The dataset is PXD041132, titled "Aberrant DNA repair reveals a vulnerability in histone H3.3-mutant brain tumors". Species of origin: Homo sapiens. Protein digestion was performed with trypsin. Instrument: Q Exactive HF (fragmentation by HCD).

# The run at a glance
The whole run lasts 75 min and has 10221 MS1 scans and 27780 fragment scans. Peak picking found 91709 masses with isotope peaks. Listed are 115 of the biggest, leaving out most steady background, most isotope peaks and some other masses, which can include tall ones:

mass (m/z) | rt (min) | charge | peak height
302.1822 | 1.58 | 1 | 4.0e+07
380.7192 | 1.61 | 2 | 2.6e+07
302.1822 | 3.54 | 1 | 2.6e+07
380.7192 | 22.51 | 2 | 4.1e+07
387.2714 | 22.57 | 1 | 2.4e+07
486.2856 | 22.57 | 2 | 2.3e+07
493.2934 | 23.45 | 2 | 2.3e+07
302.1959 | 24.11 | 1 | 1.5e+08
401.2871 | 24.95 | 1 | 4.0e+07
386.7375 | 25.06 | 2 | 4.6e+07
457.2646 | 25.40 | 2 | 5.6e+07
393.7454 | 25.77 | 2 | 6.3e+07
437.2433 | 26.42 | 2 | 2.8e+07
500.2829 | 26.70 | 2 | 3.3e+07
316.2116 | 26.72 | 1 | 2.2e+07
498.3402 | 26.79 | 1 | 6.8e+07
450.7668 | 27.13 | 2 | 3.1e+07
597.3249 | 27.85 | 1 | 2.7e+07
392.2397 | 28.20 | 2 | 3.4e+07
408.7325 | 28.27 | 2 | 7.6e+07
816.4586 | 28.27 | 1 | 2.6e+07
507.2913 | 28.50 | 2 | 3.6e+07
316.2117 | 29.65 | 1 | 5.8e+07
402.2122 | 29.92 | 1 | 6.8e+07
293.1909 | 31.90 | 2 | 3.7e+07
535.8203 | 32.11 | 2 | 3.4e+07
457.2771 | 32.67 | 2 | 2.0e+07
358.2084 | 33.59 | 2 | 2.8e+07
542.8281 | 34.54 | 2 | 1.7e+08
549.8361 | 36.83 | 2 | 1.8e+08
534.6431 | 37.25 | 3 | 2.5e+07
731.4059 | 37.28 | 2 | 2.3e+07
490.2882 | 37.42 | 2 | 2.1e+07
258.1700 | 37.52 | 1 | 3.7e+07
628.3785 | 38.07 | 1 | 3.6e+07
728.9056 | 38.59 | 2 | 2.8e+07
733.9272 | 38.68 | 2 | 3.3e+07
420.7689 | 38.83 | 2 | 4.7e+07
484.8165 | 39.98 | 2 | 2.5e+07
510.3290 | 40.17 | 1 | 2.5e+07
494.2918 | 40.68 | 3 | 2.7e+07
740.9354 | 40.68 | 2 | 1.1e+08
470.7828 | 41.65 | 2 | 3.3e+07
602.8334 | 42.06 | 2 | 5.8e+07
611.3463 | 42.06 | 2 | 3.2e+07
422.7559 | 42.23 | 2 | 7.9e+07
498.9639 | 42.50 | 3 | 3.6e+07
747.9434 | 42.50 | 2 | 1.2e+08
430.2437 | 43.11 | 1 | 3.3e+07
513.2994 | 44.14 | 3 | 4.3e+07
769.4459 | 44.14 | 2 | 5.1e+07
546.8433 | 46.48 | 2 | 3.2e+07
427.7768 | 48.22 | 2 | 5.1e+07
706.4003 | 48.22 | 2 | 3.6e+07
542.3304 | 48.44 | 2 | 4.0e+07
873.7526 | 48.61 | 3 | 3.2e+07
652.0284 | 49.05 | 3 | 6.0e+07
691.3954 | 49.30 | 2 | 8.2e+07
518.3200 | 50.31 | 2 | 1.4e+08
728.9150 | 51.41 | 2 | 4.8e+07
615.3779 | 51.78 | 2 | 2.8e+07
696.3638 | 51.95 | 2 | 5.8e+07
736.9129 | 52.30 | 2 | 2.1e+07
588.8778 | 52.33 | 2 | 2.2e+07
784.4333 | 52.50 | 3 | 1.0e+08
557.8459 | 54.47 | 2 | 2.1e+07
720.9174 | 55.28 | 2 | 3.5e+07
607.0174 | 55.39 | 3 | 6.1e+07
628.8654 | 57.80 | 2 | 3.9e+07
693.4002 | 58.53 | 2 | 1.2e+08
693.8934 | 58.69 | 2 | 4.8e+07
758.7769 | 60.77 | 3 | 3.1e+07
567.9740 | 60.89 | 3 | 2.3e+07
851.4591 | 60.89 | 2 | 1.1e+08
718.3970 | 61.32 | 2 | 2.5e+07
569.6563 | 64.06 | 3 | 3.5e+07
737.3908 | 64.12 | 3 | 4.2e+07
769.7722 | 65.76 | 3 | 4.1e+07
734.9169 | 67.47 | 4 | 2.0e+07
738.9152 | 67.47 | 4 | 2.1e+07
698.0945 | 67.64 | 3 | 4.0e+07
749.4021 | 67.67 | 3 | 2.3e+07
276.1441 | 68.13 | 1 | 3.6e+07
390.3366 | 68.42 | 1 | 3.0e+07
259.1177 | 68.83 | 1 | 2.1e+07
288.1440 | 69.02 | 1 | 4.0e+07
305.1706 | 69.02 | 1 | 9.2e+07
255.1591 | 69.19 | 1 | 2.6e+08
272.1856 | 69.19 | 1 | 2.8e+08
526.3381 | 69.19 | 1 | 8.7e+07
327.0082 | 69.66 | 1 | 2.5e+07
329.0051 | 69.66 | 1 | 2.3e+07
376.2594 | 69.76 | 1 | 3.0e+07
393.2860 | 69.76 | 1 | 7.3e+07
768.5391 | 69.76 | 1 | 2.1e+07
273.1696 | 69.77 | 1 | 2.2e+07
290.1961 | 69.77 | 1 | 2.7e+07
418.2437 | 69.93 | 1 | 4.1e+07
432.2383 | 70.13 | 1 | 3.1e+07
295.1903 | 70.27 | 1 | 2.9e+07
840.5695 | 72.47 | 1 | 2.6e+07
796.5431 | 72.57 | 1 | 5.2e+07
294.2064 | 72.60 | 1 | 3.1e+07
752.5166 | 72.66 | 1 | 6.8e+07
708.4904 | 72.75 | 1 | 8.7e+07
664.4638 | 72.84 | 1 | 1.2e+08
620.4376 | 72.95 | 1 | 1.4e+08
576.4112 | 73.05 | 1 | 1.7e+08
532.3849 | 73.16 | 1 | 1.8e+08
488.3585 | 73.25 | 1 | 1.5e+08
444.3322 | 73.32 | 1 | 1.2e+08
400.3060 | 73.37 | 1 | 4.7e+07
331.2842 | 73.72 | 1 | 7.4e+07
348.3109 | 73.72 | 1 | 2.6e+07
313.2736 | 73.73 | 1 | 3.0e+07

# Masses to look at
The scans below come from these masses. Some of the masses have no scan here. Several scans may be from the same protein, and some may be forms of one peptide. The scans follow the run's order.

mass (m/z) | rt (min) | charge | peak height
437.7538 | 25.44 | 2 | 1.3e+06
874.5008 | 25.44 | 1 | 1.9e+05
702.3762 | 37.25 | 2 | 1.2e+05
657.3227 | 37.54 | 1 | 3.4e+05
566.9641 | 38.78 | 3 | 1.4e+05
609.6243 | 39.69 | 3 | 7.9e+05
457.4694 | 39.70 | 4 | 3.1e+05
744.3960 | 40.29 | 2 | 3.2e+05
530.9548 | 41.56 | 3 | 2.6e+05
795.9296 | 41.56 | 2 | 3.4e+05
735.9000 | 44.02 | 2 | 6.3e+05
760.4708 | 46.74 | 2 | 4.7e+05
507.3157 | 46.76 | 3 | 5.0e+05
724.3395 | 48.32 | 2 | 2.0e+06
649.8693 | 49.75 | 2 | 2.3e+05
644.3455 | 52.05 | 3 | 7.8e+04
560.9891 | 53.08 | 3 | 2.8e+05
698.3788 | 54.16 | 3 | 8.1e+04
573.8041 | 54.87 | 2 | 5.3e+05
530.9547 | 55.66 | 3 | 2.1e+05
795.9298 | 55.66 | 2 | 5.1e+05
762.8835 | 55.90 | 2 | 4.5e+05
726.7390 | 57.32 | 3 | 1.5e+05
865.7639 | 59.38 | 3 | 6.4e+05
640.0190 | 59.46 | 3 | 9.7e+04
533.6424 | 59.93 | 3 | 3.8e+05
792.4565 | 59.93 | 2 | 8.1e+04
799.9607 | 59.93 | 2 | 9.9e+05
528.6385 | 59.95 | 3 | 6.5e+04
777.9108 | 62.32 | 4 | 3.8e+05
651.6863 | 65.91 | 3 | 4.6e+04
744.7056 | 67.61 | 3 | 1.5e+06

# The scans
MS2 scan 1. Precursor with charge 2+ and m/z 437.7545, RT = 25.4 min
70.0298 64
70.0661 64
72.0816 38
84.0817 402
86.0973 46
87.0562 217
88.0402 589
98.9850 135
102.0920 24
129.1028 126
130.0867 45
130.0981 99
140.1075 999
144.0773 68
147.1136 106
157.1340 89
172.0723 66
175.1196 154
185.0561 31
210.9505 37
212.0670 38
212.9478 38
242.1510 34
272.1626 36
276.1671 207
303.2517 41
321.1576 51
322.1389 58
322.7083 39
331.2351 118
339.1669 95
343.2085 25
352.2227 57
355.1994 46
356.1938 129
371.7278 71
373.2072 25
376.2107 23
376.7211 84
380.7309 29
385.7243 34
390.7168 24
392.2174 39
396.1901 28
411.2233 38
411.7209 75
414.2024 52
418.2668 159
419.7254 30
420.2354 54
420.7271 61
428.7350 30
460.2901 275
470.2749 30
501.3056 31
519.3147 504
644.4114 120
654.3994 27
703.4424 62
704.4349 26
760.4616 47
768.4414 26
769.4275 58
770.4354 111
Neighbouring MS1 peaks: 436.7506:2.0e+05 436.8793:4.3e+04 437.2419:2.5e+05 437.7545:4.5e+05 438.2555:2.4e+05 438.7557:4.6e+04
Interpretation: NGK(prop)TSK(prop)K (good)
Labelled peaks:
- 147.1136: y1
- 331.2351: y2
- 418.2668: y3
- 519.3147: y4
- 703.4424: y5
- 352.2227: y5 2+
- 760.4616: y6
- 380.7309: y6 2+
- 172.0723: b2
- 356.1938: b3
- 129.1028: y1-H2O
- 130.0867: y1-NH3
- 501.3056: y4-H2O
- 371.7278: y6-H2O 2+
- 339.1669: b3-NH3
- 87.0562: a1
- 144.0773: a2
- 355.1994: internal-K(prop)TS-H2O
- 373.2072: internal-K(prop)TS
- 84.0817: imm(K-NH3)

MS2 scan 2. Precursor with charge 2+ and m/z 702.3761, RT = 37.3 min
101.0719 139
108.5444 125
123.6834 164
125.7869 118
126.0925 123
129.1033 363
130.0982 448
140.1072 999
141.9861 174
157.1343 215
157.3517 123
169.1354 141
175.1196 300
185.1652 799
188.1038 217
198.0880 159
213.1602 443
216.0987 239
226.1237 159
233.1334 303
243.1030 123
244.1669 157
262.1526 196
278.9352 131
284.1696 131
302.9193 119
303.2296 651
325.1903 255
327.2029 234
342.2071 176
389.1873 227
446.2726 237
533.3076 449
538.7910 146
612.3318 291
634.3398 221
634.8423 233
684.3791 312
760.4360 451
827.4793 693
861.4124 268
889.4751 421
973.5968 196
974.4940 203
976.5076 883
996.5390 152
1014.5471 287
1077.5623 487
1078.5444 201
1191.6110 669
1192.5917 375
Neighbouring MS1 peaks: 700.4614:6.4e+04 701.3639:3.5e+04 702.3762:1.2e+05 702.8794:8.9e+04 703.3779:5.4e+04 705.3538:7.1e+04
Interpretation: LVNTSENLSK(prop)SR (good)
Labelled peaks:
- 175.1196: y1
- 262.1526: y2
- 446.2726: y3
- 533.3076: y4
- 760.4360: y6
- 889.4751: y7
- 976.5076: y8
- 1077.5623: y9
- 1191.6110: y10
- 213.1602: b2
- 327.2029: b3
- 185.1652: a2

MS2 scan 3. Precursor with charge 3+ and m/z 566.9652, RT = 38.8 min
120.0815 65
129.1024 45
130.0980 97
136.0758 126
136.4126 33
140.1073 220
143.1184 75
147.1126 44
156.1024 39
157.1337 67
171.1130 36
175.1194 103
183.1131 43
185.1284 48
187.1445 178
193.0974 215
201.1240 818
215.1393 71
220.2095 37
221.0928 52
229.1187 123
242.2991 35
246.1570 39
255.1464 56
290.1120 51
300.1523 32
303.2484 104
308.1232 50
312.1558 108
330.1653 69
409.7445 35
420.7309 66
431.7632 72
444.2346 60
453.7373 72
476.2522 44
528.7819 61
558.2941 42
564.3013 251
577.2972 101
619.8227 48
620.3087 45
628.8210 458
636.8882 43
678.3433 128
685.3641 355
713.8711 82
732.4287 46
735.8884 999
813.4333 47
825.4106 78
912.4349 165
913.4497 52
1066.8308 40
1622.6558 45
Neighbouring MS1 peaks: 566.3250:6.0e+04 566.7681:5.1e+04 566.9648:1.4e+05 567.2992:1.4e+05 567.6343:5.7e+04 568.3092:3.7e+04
Interpretation: DITLEASRENNK(prop)PR (fair)
Labelled peaks:
- 175.1194: y1
- 528.7819: y8 2+
- 564.3013: y9 2+
- 628.8210: y10 2+
- 685.3641: y11 2+
- 735.8884: y12 2+
- 229.1187: b2
- 330.1653: b3
- 255.1464: y2-NH3
- 619.8227: y10-H2O 2+
- 620.3087: y10-NH3 2+
- 312.1558: b3-H2O
- 201.1240: a2
- 187.1445: internal-IT-CO
- 215.1393: internal-IT

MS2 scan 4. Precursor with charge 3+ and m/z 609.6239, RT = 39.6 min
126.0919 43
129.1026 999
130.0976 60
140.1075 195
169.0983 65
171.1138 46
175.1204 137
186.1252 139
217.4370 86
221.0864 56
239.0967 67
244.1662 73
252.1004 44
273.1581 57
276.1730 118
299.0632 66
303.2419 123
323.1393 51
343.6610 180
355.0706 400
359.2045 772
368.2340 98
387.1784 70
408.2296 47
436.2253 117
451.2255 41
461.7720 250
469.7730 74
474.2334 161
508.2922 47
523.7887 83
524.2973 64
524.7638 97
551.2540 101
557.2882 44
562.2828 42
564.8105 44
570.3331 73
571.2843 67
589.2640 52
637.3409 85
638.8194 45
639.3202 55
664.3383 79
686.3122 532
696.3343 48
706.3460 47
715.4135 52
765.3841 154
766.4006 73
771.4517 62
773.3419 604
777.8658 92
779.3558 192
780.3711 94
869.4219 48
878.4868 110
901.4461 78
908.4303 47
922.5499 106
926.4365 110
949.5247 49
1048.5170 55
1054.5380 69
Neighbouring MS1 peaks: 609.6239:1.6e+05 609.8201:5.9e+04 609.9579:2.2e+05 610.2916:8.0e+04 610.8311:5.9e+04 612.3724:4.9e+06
Interpretation: SGKYDLDFKSPDDPSR (firm)
Labelled peaks:
- 175.1204: y1
- 359.2045: y3
- 474.2334: y4
- 589.2640: y5
- 686.3122: y6
- 343.6610: y6 2+
- 773.3419: y7
- 387.1784: y7 2+
- 901.4461: y8
- 451.2255: y8 2+
- 1048.5170: y9
- 524.7638: y9 2+
- 638.8194: y11 2+
- 696.3343: y12 2+
- 777.8658: y13 2+
- 273.1581: b3
- 436.2253: b4
- 551.2540: b5
- 664.3383: b6
- 779.3558: b7
- 926.4365: b8
- 1054.5380: b9
- 571.2843: b10 2+
- 908.4303: b8-H2O
- 562.2828: b10-H2O 2+
- 408.2296: a4
- 186.1252: internal-GK
- 276.1730: internal-FK
- 639.3202: y11 2+ M+1

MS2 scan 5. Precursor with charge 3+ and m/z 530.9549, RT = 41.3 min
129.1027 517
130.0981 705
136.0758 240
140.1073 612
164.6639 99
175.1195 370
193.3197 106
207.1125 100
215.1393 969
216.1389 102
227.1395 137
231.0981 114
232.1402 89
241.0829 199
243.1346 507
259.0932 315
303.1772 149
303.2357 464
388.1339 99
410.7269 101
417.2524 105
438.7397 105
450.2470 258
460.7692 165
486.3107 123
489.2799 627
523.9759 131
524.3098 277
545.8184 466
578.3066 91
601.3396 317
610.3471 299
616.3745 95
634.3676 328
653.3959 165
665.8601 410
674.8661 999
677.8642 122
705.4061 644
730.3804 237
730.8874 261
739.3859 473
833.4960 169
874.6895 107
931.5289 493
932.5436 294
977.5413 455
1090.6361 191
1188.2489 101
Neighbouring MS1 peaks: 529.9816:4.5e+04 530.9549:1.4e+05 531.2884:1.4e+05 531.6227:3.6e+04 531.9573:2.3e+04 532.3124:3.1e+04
Interpretation: IEEELGSKAK(prop)FAGR (good)
Labelled peaks:
- 175.1195: y1
- 232.1402: y2
- 303.1772: y3
- 450.2470: y4
- 634.3676: y5
- 705.4061: y6
- 833.4960: y7
- 417.2524: y7 2+
- 460.7692: y8 2+
- 977.5413: y9
- 489.2799: y9 2+
- 1090.6361: y10
- 545.8184: y10 2+
- 610.3471: y11 2+
- 674.8661: y12 2+
- 739.3859: y13 2+
- 243.1346: b2
- 601.3396: y11-H2O 2+
- 665.8601: y12-H2O 2+
- 730.3804: y13-H2O 2+
- 215.1393: a2
- 231.0981: internal-EE-CO
- 241.0829: internal-EE-H2O
- 259.0932: internal-EE
- 388.1339: internal-EEE
- 730.8874: y13-H2O 2+ M+1

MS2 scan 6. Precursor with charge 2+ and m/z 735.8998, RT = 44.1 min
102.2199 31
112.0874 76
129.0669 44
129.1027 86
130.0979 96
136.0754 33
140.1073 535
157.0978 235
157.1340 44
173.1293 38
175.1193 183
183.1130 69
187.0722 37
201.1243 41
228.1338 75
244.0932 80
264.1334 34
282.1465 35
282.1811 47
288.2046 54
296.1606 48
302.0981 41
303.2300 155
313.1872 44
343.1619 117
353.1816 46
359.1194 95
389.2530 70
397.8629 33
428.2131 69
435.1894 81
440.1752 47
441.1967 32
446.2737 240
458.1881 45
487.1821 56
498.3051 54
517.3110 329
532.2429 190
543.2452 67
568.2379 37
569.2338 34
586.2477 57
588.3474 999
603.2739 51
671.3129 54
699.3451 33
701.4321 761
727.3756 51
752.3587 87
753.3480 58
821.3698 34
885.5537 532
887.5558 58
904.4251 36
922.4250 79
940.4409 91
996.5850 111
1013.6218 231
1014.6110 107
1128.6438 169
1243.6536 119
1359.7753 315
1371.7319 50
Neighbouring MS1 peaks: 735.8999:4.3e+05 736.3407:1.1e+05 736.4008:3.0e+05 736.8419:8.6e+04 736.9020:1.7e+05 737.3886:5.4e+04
Interpretation: VGADDQK(prop)IAAGTLR (good)
Labelled peaks:
- 175.1193: y1
- 288.2046: y2
- 389.2530: y3
- 446.2737: y4
- 517.3110: y5
- 588.3474: y6
- 701.4321: y7
- 885.5537: y8
- 1013.6218: y9
- 1128.6438: y10
- 1243.6536: y11
- 1371.7319: y13
- 157.0978: b2
- 228.1338: b3
- 343.1619: b4
- 458.1881: b5
- 586.2477: b6
- 996.5850: y9-NH3
- 498.3051: y9-H2O 2+
- 440.1752: b5-H2O
- 568.2379: b6-H2O
- 752.3587: b7-H2O
- 753.3480: b7-NH3
- 129.1027: a2
- 129.0669: internal-GA
- 187.0722: internal-AD
- 244.0932: internal-DQ
- 302.0981: internal-ADD
- 313.1872: internal-QK(prop)
- 359.1194: internal-DDQ
- 428.2131: internal-DQK(prop)
- 543.2452: internal-DDQK(prop)
- 112.0874: imm(R-NH3)

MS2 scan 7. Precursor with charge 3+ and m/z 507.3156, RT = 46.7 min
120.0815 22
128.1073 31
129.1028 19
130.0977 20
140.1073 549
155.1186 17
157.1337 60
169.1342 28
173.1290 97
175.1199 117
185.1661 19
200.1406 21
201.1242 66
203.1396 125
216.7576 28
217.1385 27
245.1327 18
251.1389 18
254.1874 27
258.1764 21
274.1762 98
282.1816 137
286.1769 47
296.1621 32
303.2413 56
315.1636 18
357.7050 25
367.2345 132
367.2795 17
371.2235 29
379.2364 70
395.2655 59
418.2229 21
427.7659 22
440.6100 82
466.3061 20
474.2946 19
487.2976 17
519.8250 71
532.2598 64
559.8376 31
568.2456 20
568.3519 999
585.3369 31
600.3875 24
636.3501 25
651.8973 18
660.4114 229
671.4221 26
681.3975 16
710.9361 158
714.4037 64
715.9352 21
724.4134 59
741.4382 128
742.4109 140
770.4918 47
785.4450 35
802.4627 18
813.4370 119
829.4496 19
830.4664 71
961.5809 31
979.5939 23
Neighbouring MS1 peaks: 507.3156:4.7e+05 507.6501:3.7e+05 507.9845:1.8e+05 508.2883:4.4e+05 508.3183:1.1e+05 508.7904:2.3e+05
Interpretation: VTK(prop)PK(prop)IPEAIRR (good)
Labelled peaks:
- 175.1199: y1
- 258.1764: y4 2+
- 741.4382: y6
- 371.2235: y6 2+
- 427.7659: y7 2+
- 519.8250: y8 2+
- 568.3519: y9 2+
- 379.2364: y9 3+
- 660.4114: y10 2+
- 440.6100: y10 3+
- 710.9361: y11 2+
- 474.2946: y11 3+
- 201.1242: b2
- 724.4134: y6-NH3
- 559.8376: y9-NH3 2+
- 651.8973: y10-NH3 2+
- 367.2345: b3-H2O
- 173.1290: a2
- 254.1874: internal-K(prop)P-CO
- 282.1816: internal-K(prop)P
- 286.1769: internal-TK(prop)
- 395.2655: internal-PK(prop)I
- 466.3061: internal-K(prop)PK(prop)

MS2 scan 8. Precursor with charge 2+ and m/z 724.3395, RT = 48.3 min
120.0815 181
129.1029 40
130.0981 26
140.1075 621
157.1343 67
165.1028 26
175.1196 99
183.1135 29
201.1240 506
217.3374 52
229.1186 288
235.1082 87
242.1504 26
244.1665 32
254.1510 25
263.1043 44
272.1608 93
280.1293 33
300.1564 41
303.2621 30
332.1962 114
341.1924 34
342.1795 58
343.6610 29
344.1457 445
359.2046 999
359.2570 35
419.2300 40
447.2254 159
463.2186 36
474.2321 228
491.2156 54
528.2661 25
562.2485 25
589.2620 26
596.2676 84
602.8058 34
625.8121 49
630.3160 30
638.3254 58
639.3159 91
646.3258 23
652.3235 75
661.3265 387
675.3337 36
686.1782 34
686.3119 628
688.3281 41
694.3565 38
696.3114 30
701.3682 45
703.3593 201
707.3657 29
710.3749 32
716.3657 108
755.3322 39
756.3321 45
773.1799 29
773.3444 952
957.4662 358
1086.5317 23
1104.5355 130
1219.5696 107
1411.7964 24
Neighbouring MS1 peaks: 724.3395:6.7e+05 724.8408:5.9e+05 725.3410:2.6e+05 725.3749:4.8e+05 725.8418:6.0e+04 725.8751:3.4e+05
Relative to scan 4, this peptide measures about 379.19 Da lighter. The peaks in common include that scan's y1, y3, y4, y5, y6, y6 2+ and y7.
Interpretation: DLDFK(prop)SPDDPSR (good)
Labelled peaks:
- 175.1196: y1
- 359.2046: y3
- 474.2321: y4
- 589.2620: y5
- 686.3119: y6
- 343.6610: y6 2+
- 773.3444: y7
- 957.4662: y8
- 1104.5355: y9
- 1219.5696: y10
- 229.1186: b2
- 344.1457: b3
- 491.2156: b4
- 675.3337: b5
- 341.1924: y3-H2O
- 342.1795: y3-NH3
- 755.3322: y7-H2O
- 1086.5317: y9-H2O
- 201.1240: a2
- 463.2186: a4
- 235.1082: internal-DF-CO
- 244.1665: internal-K(prop)S-CO
- 254.1510: internal-K(prop)S-H2O
- 263.1043: internal-DF
- 272.1608: internal-K(prop)S
- 332.1962: internal-FK(prop)
- 419.2300: internal-FK(prop)S
- 447.2254: internal-DFK(prop)
- 120.0815: imm(F)

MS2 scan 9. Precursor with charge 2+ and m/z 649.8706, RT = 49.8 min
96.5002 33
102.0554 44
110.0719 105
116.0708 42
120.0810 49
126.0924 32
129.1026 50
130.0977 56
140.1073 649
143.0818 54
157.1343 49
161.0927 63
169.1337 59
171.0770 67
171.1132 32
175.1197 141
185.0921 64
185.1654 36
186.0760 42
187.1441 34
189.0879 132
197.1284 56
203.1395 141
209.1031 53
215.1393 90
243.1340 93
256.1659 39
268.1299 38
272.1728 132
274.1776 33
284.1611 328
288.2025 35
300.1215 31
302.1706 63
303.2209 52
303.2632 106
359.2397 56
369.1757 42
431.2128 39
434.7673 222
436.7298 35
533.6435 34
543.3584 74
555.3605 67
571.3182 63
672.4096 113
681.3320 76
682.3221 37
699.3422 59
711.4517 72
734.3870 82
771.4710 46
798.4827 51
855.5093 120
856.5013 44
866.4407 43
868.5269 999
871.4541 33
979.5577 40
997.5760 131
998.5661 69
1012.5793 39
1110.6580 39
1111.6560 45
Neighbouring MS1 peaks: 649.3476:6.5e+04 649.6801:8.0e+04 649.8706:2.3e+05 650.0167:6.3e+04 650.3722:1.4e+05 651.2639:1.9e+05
Interpretation: STLEPVEK(prop)ALR (good)
Labelled peaks:
- 175.1197: y1
- 288.2025: y2
- 359.2397: y3
- 543.3584: y4
- 672.4096: y5
- 771.4710: y6
- 868.5269: y7
- 434.7673: y7 2+
- 997.5760: y8
- 1110.6580: y9
- 189.0879: b2
- 302.1706: b3
- 431.2128: b4
- 979.5577: y8-H2O
- 171.0770: b2-H2O
- 284.1611: b3-H2O
- 161.0927: a2
- 274.1776: a3
- 169.1337: internal-PV-CO
- 187.1441: internal-TL-CO
- 197.1284: internal-PV
- 215.1393: internal-TL
- 243.1340: internal-LE
- 256.1659: internal-K(prop)A
- 102.0554: imm(E)
- 1111.6560: y9 M+1

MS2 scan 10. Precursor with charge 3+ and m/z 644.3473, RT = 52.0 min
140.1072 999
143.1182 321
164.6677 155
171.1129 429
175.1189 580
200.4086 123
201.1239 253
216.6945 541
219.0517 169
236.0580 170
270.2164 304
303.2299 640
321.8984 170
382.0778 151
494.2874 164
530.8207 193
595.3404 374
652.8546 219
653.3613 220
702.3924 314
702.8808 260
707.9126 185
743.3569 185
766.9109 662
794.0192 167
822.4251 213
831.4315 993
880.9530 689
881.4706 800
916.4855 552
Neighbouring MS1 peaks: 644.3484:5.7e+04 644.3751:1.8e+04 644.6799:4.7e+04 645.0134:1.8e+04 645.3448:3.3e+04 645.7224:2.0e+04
Interpretation: VAVEEVDEEGK(prop)FVRLR (fair)
Labelled peaks:
- 175.1189: y1
- 530.8207: y8 2+
- 595.3404: y9 2+
- 652.8546: y10 2+
- 702.3924: y11 2+
- 766.9109: y12 2+
- 831.4315: y13 2+
- 880.9530: y14 2+
- 916.4855: y15 2+
- 171.1129: b2
- 822.4251: b14 2+
- 143.1182: a2
- 653.3613: y10 2+ M+1

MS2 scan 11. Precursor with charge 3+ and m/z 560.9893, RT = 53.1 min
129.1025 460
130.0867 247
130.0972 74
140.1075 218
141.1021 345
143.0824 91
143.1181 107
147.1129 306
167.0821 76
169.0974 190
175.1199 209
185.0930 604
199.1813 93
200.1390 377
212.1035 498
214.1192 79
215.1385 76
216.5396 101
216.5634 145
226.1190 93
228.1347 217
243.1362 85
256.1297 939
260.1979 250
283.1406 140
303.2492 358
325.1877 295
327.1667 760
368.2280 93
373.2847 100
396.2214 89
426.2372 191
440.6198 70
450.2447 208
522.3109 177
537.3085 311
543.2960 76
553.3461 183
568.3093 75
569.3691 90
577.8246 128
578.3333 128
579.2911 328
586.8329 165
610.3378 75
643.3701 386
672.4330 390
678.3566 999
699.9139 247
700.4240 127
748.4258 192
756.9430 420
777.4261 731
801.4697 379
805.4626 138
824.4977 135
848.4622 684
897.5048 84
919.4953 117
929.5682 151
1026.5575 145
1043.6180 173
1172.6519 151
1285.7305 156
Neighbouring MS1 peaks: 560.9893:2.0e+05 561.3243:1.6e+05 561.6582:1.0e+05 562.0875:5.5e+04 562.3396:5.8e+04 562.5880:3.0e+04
Interpretation: APNILENKEGLELLK (firm)
Labelled peaks:
- 147.1129: y1
- 260.1979: y2
- 373.2847: y3
- 672.4330: y6
- 801.4697: y7
- 929.5682: y8
- 1043.6180: y9
- 522.3109: y9 2+
- 1172.6519: y10
- 586.8329: y10 2+
- 1285.7305: y11
- 643.3701: y11 2+
- 699.9139: y12 2+
- 756.9430: y13 2+
- 805.4626: y14 2+
- 537.3085: y14 3+
- 169.0974: b2
- 283.1406: b3
- 396.2214: b4
- 129.1025: y1-H2O
- 130.0867: y1-NH3
- 577.8246: y10-H2O 2+
- 748.4258: y13-NH3 2+
- 141.1021: a2
- 368.2280: a4
- 325.1877: internal-PNI

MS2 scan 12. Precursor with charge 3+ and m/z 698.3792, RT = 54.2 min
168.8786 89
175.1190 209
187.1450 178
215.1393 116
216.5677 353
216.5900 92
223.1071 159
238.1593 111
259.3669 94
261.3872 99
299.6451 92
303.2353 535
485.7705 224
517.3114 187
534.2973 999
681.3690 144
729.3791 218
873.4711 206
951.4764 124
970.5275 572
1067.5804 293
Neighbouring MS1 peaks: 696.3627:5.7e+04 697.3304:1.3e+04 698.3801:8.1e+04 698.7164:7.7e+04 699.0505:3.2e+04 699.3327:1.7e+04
Interpretation: TLASENIPSLPPGGELASK(prop)R (tentative)
Labelled peaks:
- 175.1190: y1
- 517.3114: y4
- 873.4711: y8
- 970.5275: y9
- 485.7705: y9 2+
- 1067.5804: y10
- 534.2973: y10 2+
- 215.1393: b2
- 729.3791: b7
- 187.1450: a2

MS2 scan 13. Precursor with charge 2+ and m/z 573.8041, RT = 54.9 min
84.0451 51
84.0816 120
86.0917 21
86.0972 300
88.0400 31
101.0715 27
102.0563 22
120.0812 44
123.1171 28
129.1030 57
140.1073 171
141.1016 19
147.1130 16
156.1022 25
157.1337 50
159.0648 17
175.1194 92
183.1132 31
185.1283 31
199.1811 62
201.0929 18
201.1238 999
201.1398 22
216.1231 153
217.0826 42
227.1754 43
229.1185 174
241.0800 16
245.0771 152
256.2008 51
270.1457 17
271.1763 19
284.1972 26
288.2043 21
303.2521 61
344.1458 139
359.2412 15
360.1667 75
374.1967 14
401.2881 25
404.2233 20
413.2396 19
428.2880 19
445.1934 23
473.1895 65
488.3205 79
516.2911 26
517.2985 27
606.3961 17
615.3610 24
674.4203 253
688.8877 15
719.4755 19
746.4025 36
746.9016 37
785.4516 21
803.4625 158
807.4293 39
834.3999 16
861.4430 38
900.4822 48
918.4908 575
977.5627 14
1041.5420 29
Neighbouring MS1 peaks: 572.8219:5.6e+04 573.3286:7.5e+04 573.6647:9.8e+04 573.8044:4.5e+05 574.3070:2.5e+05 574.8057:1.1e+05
Interpretation: DIDEVSSLLR (firm)
Labelled peaks:
- 175.1194: y1
- 288.2043: y2
- 401.2881: y3
- 488.3205: y4
- 674.4203: y6
- 803.4625: y7
- 918.4908: y8
- 516.2911: y9 2+
- 229.1185: b2
- 344.1458: b3
- 473.1895: b4
- 271.1763: y2-NH3
- 785.4516: y7-H2O
- 900.4822: y8-H2O
- 88.0400: a1
- 201.1238: a2
- 445.1934: a4
- 199.1811: internal-LL-CO
- 217.0826: internal-DE-CO
- 227.1754: internal-LL
- 245.0771: internal-DE
- 84.0451: imm(E-H2O)
- 86.0972: imm(L/I)
- 102.0563: imm(E)

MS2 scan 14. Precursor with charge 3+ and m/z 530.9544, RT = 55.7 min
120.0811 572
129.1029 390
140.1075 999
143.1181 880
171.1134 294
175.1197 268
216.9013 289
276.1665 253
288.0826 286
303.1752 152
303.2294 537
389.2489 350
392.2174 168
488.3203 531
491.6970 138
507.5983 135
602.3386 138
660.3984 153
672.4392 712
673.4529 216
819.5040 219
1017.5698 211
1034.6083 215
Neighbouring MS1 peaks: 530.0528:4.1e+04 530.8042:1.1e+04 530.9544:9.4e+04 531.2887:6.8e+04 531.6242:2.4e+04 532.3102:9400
Interpretation: AVDDGVNTFK(prop)VLTR (good)
Labelled peaks:
- 175.1197: y1
- 276.1665: y2
- 389.2489: y3
- 488.3203: y4
- 672.4392: y5
- 819.5040: y6
- 1034.6083: y8
- 171.1134: b2
- 1017.5698: y8-NH3
- 143.1181: a2
- 288.0826: internal-DDG
- 120.0811: imm(F)

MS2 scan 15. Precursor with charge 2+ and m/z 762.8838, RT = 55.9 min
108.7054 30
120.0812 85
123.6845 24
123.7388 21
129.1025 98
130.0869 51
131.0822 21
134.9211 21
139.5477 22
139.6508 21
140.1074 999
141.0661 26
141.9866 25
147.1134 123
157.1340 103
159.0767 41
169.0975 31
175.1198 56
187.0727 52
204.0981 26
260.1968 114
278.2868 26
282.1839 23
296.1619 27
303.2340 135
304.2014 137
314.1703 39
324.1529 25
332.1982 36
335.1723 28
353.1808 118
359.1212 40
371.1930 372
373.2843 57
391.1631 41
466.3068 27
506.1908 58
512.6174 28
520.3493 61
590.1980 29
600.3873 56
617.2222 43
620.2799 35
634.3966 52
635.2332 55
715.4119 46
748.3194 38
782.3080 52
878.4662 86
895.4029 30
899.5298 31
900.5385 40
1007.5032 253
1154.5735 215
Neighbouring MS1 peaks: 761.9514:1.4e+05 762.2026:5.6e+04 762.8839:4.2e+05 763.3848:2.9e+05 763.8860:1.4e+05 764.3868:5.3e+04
Interpretation: GEK(prop)FEDENFILK (good)
Labelled peaks:
- 147.1134: y1
- 260.1968: y2
- 373.2843: y3
- 520.3493: y4
- 634.3966: y5
- 878.4662: y7
- 1007.5032: y8
- 1154.5735: y9
- 187.0727: b2
- 371.1930: b3
- 129.1025: y1-H2O
- 130.0869: y1-NH3
- 353.1808: b3-H2O
- 159.0767: a2
- 359.1212: internal-DEN
- 391.1631: internal-ENF
- 506.1908: internal-DENF
- 120.0812: imm(F)

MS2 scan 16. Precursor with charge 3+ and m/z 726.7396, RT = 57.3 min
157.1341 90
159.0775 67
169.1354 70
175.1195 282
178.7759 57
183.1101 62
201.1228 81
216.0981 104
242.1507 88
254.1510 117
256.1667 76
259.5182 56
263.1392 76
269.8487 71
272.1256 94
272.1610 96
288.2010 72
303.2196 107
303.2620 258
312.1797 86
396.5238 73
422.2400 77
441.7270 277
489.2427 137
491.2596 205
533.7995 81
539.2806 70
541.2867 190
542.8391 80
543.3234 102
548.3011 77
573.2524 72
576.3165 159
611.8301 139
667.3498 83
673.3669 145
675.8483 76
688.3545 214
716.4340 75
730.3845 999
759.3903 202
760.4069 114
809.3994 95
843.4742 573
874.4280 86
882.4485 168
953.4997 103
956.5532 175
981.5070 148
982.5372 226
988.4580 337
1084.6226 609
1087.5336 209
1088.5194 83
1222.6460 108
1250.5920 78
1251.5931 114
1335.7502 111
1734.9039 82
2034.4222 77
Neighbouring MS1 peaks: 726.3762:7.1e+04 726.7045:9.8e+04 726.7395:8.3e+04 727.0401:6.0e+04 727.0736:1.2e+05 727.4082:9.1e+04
Interpretation: SQEGRPVQVIGALIGK(prop)QEGR (good)
Labelled peaks:
- 175.1195: y1
- 489.2427: y4
- 673.3669: y5
- 730.3845: y6
- 843.4742: y7
- 422.2400: y7 2+
- 956.5532: y8
- 1084.6226: y10
- 216.0981: b2
- 882.4485: b8
- 441.7270: b8 2+
- 981.5070: b9
- 491.2596: b9 2+
- 576.3165: b11 2+
- 1222.6460: b12
- 611.8301: b12 2+
- 1335.7502: b13
- 533.7995: y10-H2O 2+
- 539.2806: b10-NH3 2+
- 242.1507: internal-GK(prop)

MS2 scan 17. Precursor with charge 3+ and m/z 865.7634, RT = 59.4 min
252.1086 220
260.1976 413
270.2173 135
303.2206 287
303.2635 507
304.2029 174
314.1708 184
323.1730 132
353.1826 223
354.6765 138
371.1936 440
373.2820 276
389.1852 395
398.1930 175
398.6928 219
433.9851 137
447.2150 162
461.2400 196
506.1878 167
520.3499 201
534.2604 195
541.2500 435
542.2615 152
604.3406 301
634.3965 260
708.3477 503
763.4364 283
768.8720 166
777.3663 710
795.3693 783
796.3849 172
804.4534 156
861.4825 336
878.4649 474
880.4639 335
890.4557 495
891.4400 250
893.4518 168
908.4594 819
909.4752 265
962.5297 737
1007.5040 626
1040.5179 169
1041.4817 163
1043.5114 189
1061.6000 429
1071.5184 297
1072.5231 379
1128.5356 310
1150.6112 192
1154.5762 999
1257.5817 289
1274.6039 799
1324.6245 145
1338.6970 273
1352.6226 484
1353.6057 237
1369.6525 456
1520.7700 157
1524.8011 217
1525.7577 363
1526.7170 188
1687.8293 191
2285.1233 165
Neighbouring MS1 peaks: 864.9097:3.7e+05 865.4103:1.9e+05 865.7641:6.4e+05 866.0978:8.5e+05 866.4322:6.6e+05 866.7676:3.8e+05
Against scan 15, this peptide measures about 1070.52 Da heavier. Shared peaks include scan 15's y2, y3, y4, y5, y7, y8 and y9. Shifted by that mass: scan 15's b2 to 1257.5817 (b12 here).
Interpretation: HNGTGGK(prop)SIYGEK(prop)FEDENFILK (good)
Labelled peaks:
- 260.1976: y2
- 373.2820: y3
- 520.3499: y4
- 634.3965: y5
- 763.4364: y6
- 878.4649: y7
- 1007.5040: y8
- 1154.5762: y9
- 1338.6970: y10
- 1687.8293: y13
- 252.1086: b2
- 708.3477: b7
- 354.6765: b7 2+
- 795.3693: b8
- 398.1930: b8 2+
- 908.4594: b9
- 1071.5184: b10
- 1128.5356: b11
- 1257.5817: b12
- 777.3663: b8-H2O
- 389.1852: b8-H2O 2+
- 890.4557: b9-H2O
- 891.4400: b9-NH3
- 880.4639: a9
- 314.1708: internal-EK(prop)
- 353.1826: internal-GEK(prop)-H2O
- 371.1936: internal-GEK(prop)
- 461.2400: internal-EK(prop)F
- 506.1878: internal-DENF
- 534.2604: internal-YGEK(prop)
- 1072.5231: b10 M+1

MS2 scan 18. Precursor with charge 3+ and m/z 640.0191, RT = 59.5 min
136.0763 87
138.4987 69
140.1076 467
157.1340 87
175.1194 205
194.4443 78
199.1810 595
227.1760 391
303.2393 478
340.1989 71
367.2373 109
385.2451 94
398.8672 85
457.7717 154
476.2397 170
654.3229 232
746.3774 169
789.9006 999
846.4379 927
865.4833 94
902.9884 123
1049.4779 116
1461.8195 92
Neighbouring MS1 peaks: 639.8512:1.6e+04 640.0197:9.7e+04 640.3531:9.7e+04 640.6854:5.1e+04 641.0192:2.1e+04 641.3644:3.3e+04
Interpretation: LLISK(prop)LQDEFENRTR (good)
Labelled peaks:
- 175.1194: y1
- 476.2397: y7 2+
- 654.3229: y10 2+
- 746.3774: y11 2+
- 789.9006: y12 2+
- 846.4379: y13 2+
- 902.9884: y14 2+
- 227.1760: b2
- 1049.4779: y8-NH3
- 199.1810: a2
- 367.2373: internal-ISK(prop)-H2O
- 385.2451: internal-ISK(prop)

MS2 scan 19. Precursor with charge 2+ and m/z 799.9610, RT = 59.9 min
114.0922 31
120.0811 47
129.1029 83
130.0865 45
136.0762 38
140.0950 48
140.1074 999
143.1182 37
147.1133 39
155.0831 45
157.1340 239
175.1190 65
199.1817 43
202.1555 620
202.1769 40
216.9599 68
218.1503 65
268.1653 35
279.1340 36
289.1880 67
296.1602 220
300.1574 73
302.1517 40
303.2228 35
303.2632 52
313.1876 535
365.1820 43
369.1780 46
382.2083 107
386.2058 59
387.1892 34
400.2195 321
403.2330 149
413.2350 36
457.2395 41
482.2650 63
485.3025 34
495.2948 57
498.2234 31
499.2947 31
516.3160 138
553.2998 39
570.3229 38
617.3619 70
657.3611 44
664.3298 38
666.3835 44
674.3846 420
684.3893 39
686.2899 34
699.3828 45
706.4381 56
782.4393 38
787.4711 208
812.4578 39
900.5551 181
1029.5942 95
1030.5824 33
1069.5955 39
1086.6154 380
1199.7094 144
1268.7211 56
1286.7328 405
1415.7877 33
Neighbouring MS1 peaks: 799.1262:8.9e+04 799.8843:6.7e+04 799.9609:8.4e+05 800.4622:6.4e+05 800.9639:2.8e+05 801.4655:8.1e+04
Interpretation: K(prop)QSLGELIGTLNAAK (good)
Labelled peaks:
- 147.1133: y1
- 218.1503: y2
- 289.1880: y3
- 403.2330: y4
- 516.3160: y5
- 617.3619: y6
- 674.3846: y7
- 787.4711: y8
- 900.5551: y9
- 1029.5942: y10
- 1086.6154: y11
- 1199.7094: y12
- 1286.7328: y13
- 313.1876: b2
- 400.2195: b3
- 570.3229: b5
- 812.4578: b7
- 129.1029: y1-H2O
- 130.0865: y1-NH3
- 386.2058: y4-NH3
- 499.2947: y5-NH3
- 657.3611: y7-NH3
- 1069.5955: y11-NH3
- 1268.7211: y13-H2O
- 699.3828: y14-NH3 2+
- 296.1602: b2-NH3
- 382.2083: b3-H2O
- 495.2948: b4-H2O
- 553.2998: b5-NH3
- 157.1340: a1
- 300.1574: internal-LGE
- 387.1892: internal-SLGE

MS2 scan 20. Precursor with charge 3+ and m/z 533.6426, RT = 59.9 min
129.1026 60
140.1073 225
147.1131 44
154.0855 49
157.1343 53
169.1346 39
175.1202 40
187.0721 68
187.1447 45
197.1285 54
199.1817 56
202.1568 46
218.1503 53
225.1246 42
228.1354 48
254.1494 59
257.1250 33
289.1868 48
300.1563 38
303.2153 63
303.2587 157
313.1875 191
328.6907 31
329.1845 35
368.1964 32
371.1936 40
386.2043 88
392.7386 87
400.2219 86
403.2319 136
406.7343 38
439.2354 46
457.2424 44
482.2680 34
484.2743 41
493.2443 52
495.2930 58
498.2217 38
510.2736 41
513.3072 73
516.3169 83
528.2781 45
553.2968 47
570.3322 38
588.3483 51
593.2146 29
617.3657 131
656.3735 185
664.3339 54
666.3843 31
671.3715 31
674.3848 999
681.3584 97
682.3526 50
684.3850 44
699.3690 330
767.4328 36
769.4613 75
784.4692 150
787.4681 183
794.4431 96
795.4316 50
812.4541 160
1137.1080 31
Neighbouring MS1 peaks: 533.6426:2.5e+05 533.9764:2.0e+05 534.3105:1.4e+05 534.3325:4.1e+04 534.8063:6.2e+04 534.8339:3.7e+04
Same neutral mass as scan 19, at another charge and at about the same time. A modification may sit on another residue here, which would move the fragments between the two sites. Shared peaks include that scan's y1, y2, y3, y4, y5, y6, y7 and y8.
Interpretation: (prop)-KQSLGELIGTLNAAK (tentative); or K(prop)QSLGELIGTLNAAK (speculative)
The peaks do not settle the modification site.
Labelled peaks (best match):
- 147.1131: y1
- 218.1503: y2
- 289.1868: y3
- 403.2319: y4
- 516.3169: y5
- 617.3657: y6
- 674.3848: y7
- 787.4681: y8
- 313.1875: b2
- 400.2219: b3
- 513.3072: b4
- 570.3322: b5
- 699.3690: b6
- 812.4541: b7
- 406.7343: b7 2+
- 129.1026: y1-H2O
- 386.2043: y4-NH3
- 656.3735: y7-H2O
- 328.6907: y7-H2O 2+
- 329.1845: y7-NH3 2+
- 769.4613: y8-H2O
- 495.2930: b4-H2O
- 553.2968: b5-NH3
- 681.3584: b6-H2O
- 682.3526: b6-NH3
- 794.4431: b7-H2O
- 795.4316: b7-NH3
- 157.1343: a1
- 671.3715: a6
- 187.0721: internal-GE
- 228.1354: internal-LN
- 257.1250: internal-NAA
- 300.1563: internal-LGE

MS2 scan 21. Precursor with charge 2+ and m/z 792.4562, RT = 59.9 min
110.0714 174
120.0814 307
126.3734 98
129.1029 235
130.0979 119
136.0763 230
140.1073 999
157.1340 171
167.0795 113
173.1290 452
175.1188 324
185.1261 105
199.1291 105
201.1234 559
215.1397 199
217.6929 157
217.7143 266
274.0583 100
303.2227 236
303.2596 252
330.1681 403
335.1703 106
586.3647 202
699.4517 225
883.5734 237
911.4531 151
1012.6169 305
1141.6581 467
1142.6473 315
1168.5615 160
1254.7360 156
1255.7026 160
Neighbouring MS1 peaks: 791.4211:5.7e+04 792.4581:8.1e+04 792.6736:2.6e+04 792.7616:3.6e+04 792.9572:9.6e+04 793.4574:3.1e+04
Interpretation: SLEIEEK(prop)INK(prop)IR (good)
Labelled peaks:
- 175.1188: y1
- 586.3647: y4
- 699.4517: y5
- 883.5734: y6
- 1012.6169: y7
- 1141.6581: y8
- 1254.7360: y9
- 201.1234: b2
- 330.1681: b3
- 173.1290: a2

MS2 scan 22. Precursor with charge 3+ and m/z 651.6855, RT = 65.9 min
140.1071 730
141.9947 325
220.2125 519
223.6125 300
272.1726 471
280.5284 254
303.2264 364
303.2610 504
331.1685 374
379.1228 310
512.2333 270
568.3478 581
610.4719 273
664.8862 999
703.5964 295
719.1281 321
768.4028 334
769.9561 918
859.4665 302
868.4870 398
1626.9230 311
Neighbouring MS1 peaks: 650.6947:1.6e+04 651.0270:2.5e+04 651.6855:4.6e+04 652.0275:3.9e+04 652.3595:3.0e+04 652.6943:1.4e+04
Interpretation: QSLSKPAFFRQNSERR picked at isotope +2 (tentative)
Labelled peaks:
- 331.1685: y5 2+
- 768.4028: y12 2+
- 868.4870: y14 2+
- 859.4665: b8

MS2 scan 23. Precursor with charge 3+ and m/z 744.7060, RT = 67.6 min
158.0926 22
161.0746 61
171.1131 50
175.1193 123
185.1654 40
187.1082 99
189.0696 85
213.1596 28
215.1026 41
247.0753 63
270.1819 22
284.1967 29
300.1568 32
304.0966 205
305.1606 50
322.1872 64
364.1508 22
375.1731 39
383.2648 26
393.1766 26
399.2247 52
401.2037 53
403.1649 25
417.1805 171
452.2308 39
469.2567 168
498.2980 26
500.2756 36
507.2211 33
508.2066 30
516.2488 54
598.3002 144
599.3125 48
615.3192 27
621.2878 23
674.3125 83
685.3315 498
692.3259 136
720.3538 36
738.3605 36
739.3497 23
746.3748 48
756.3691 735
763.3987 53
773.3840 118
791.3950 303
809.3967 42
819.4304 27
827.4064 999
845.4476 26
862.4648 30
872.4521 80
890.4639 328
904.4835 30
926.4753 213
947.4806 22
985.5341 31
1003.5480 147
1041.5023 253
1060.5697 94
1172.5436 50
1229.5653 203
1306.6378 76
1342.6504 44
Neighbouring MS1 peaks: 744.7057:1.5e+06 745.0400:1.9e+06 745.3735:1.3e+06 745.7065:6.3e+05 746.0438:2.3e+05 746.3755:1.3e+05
Interpretation: AGYTDK(prop)VVIGMDVAASEFFR (good)
Labelled peaks:
- 175.1193: y1
- 322.1872: y2
- 469.2567: y3
- 598.3002: y4
- 685.3315: y5
- 756.3691: y6
- 827.4064: y7
- 926.4753: y8
- 1041.5023: y9
- 1172.5436: y10
- 1229.5653: y11
- 1342.6504: y12
- 393.1766: b4
- 508.2066: b5
- 692.3259: b6
- 791.3950: b7
- 890.4639: b8
- 1003.5480: b9
- 1060.5697: b10
- 1306.6378: b12
- 158.0926: y1-NH3
- 305.1606: y2-NH3
- 452.2308: y3-NH3
- 738.3605: y6-H2O
- 739.3497: y6-NH3
- 809.3967: y7-H2O
- 674.3125: b6-H2O
- 773.3840: b7-H2O
- 872.4521: b8-H2O
- 985.5341: b9-H2O
- 763.3987: a7
- 862.4648: a8
- 161.0746: internal-GM-CO
- 171.1131: internal-IG
- 185.1654: internal-VI-CO
- 187.1082: internal-DV-CO
- 189.0696: internal-GM
- 213.1596: internal-VI
- 215.1026: internal-DV
- 247.0753: internal-MD
- 270.1819: internal-VIG
- 284.1967: internal-K(prop)V
- 300.1568: internal-DK(prop)
- 304.0966: internal-GMD
- 364.1508: internal-SEF
- 383.2648: internal-K(prop)VV
- 399.2247: internal-DK(prop)V
- 401.2037: internal-TDK(prop)
- 403.1649: internal-GMDV
- 417.1805: internal-IGMD
- 500.2756: internal-TDK(prop)V

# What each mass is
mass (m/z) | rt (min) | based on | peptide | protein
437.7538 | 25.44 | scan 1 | NGK(prop)TSK(prop)K | PPIA
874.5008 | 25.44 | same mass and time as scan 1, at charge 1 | NGK(prop)TSK(prop)K | PPIA
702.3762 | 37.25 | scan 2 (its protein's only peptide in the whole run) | LVNTSENLSK(prop)SR | VTI1B (rests on one peptide)
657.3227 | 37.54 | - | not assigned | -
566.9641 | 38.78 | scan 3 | DITLEASRENNK(prop)PR (uncertain) | PPP2R2A, if the peptide is right
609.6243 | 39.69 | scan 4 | SGKYDLDFKSPDDPSR | ENO1
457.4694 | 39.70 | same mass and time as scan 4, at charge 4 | SGKYDLDFKSPDDPSR | ENO1
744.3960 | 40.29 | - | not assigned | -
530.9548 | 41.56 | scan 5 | IEEELGSKAK(prop)FAGR | ENO1
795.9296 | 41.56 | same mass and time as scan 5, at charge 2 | IEEELGSKAK(prop)FAGR | ENO1
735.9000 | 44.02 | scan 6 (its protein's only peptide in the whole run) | VGADDQK(prop)IAAGTLR | DPH5 (rests on one peptide)
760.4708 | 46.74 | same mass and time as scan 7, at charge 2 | VTK(prop)PK(prop)IPEAIRR | ERLIN1
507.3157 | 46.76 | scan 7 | VTK(prop)PK(prop)IPEAIRR | ERLIN1
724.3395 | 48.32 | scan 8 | DLDFK(prop)SPDDPSR | ENO1
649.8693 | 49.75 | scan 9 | STLEPVEK(prop)ALR | HSPA1A (or a close relative)
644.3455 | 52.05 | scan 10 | VAVEEVDEEGK(prop)FVRLR (uncertain) | LMNA, if the peptide is right
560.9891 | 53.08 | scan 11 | APNILENKEGLELLK | ENO1
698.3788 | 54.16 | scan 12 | TLASENIPSLPPGGELASK(prop)R (only a guess) | PPM1A, if the peptide is right
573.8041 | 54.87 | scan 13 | DIDEVSSLLR | CCT8
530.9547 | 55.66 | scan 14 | AVDDGVNTFK(prop)VLTR | CCT8
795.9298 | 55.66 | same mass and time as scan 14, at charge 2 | AVDDGVNTFK(prop)VLTR | CCT8
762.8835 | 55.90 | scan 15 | GEK(prop)FEDENFILK | PPIA
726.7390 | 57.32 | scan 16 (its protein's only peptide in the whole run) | SQEGRPVQVIGALIGK(prop)QEGR | COPS6 (rests on one peptide)
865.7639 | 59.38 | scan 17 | HNGTGGK(prop)SIYGEK(prop)FEDENFILK | PPIA
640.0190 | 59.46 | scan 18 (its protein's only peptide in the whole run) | LLISK(prop)LQDEFENRTR | EIF4G2 (rests on one peptide)
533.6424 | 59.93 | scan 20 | (prop)-KQSLGELIGTLNAAK (site uncertain) | TPI1
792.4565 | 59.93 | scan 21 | SLEIEEK(prop)INK(prop)IR | PPP2R2A (or a close relative)
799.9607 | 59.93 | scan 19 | K(prop)QSLGELIGTLNAAK | TPI1
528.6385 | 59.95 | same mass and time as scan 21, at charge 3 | SLEIEEK(prop)INK(prop)IR | PPP2R2A (or a close relative)
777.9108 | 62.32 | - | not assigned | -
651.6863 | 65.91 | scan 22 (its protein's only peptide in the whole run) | QSLSKPAFFRQNSERR picked at isotope +2 (uncertain) | DENND2A, if the peptide is right (rests on one peptide)
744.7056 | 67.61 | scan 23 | AGYTDK(prop)VVIGMDVAASEFFR | ENO1

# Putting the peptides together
- Scans 1, 15 and 17: 3 peptides of Peptidyl-prolyl cis-trans isomerase A (PPIA, P62937). These scans cover residues 70-91 and 149-155 of its 165 residues.
- Scans 4, 5, 8, 11 and 23: 5 peptides of Alpha-enolase (ENO1, P06733). These scans cover residues 214-228, 234-269 and 413-426 of its 434 residues.
- Scans 13 and 14: 2 peptides of T-complex protein 1 subunit theta (CCT8, P50990). These scans cover residues 156-165 and 391-404 of its 548 residues.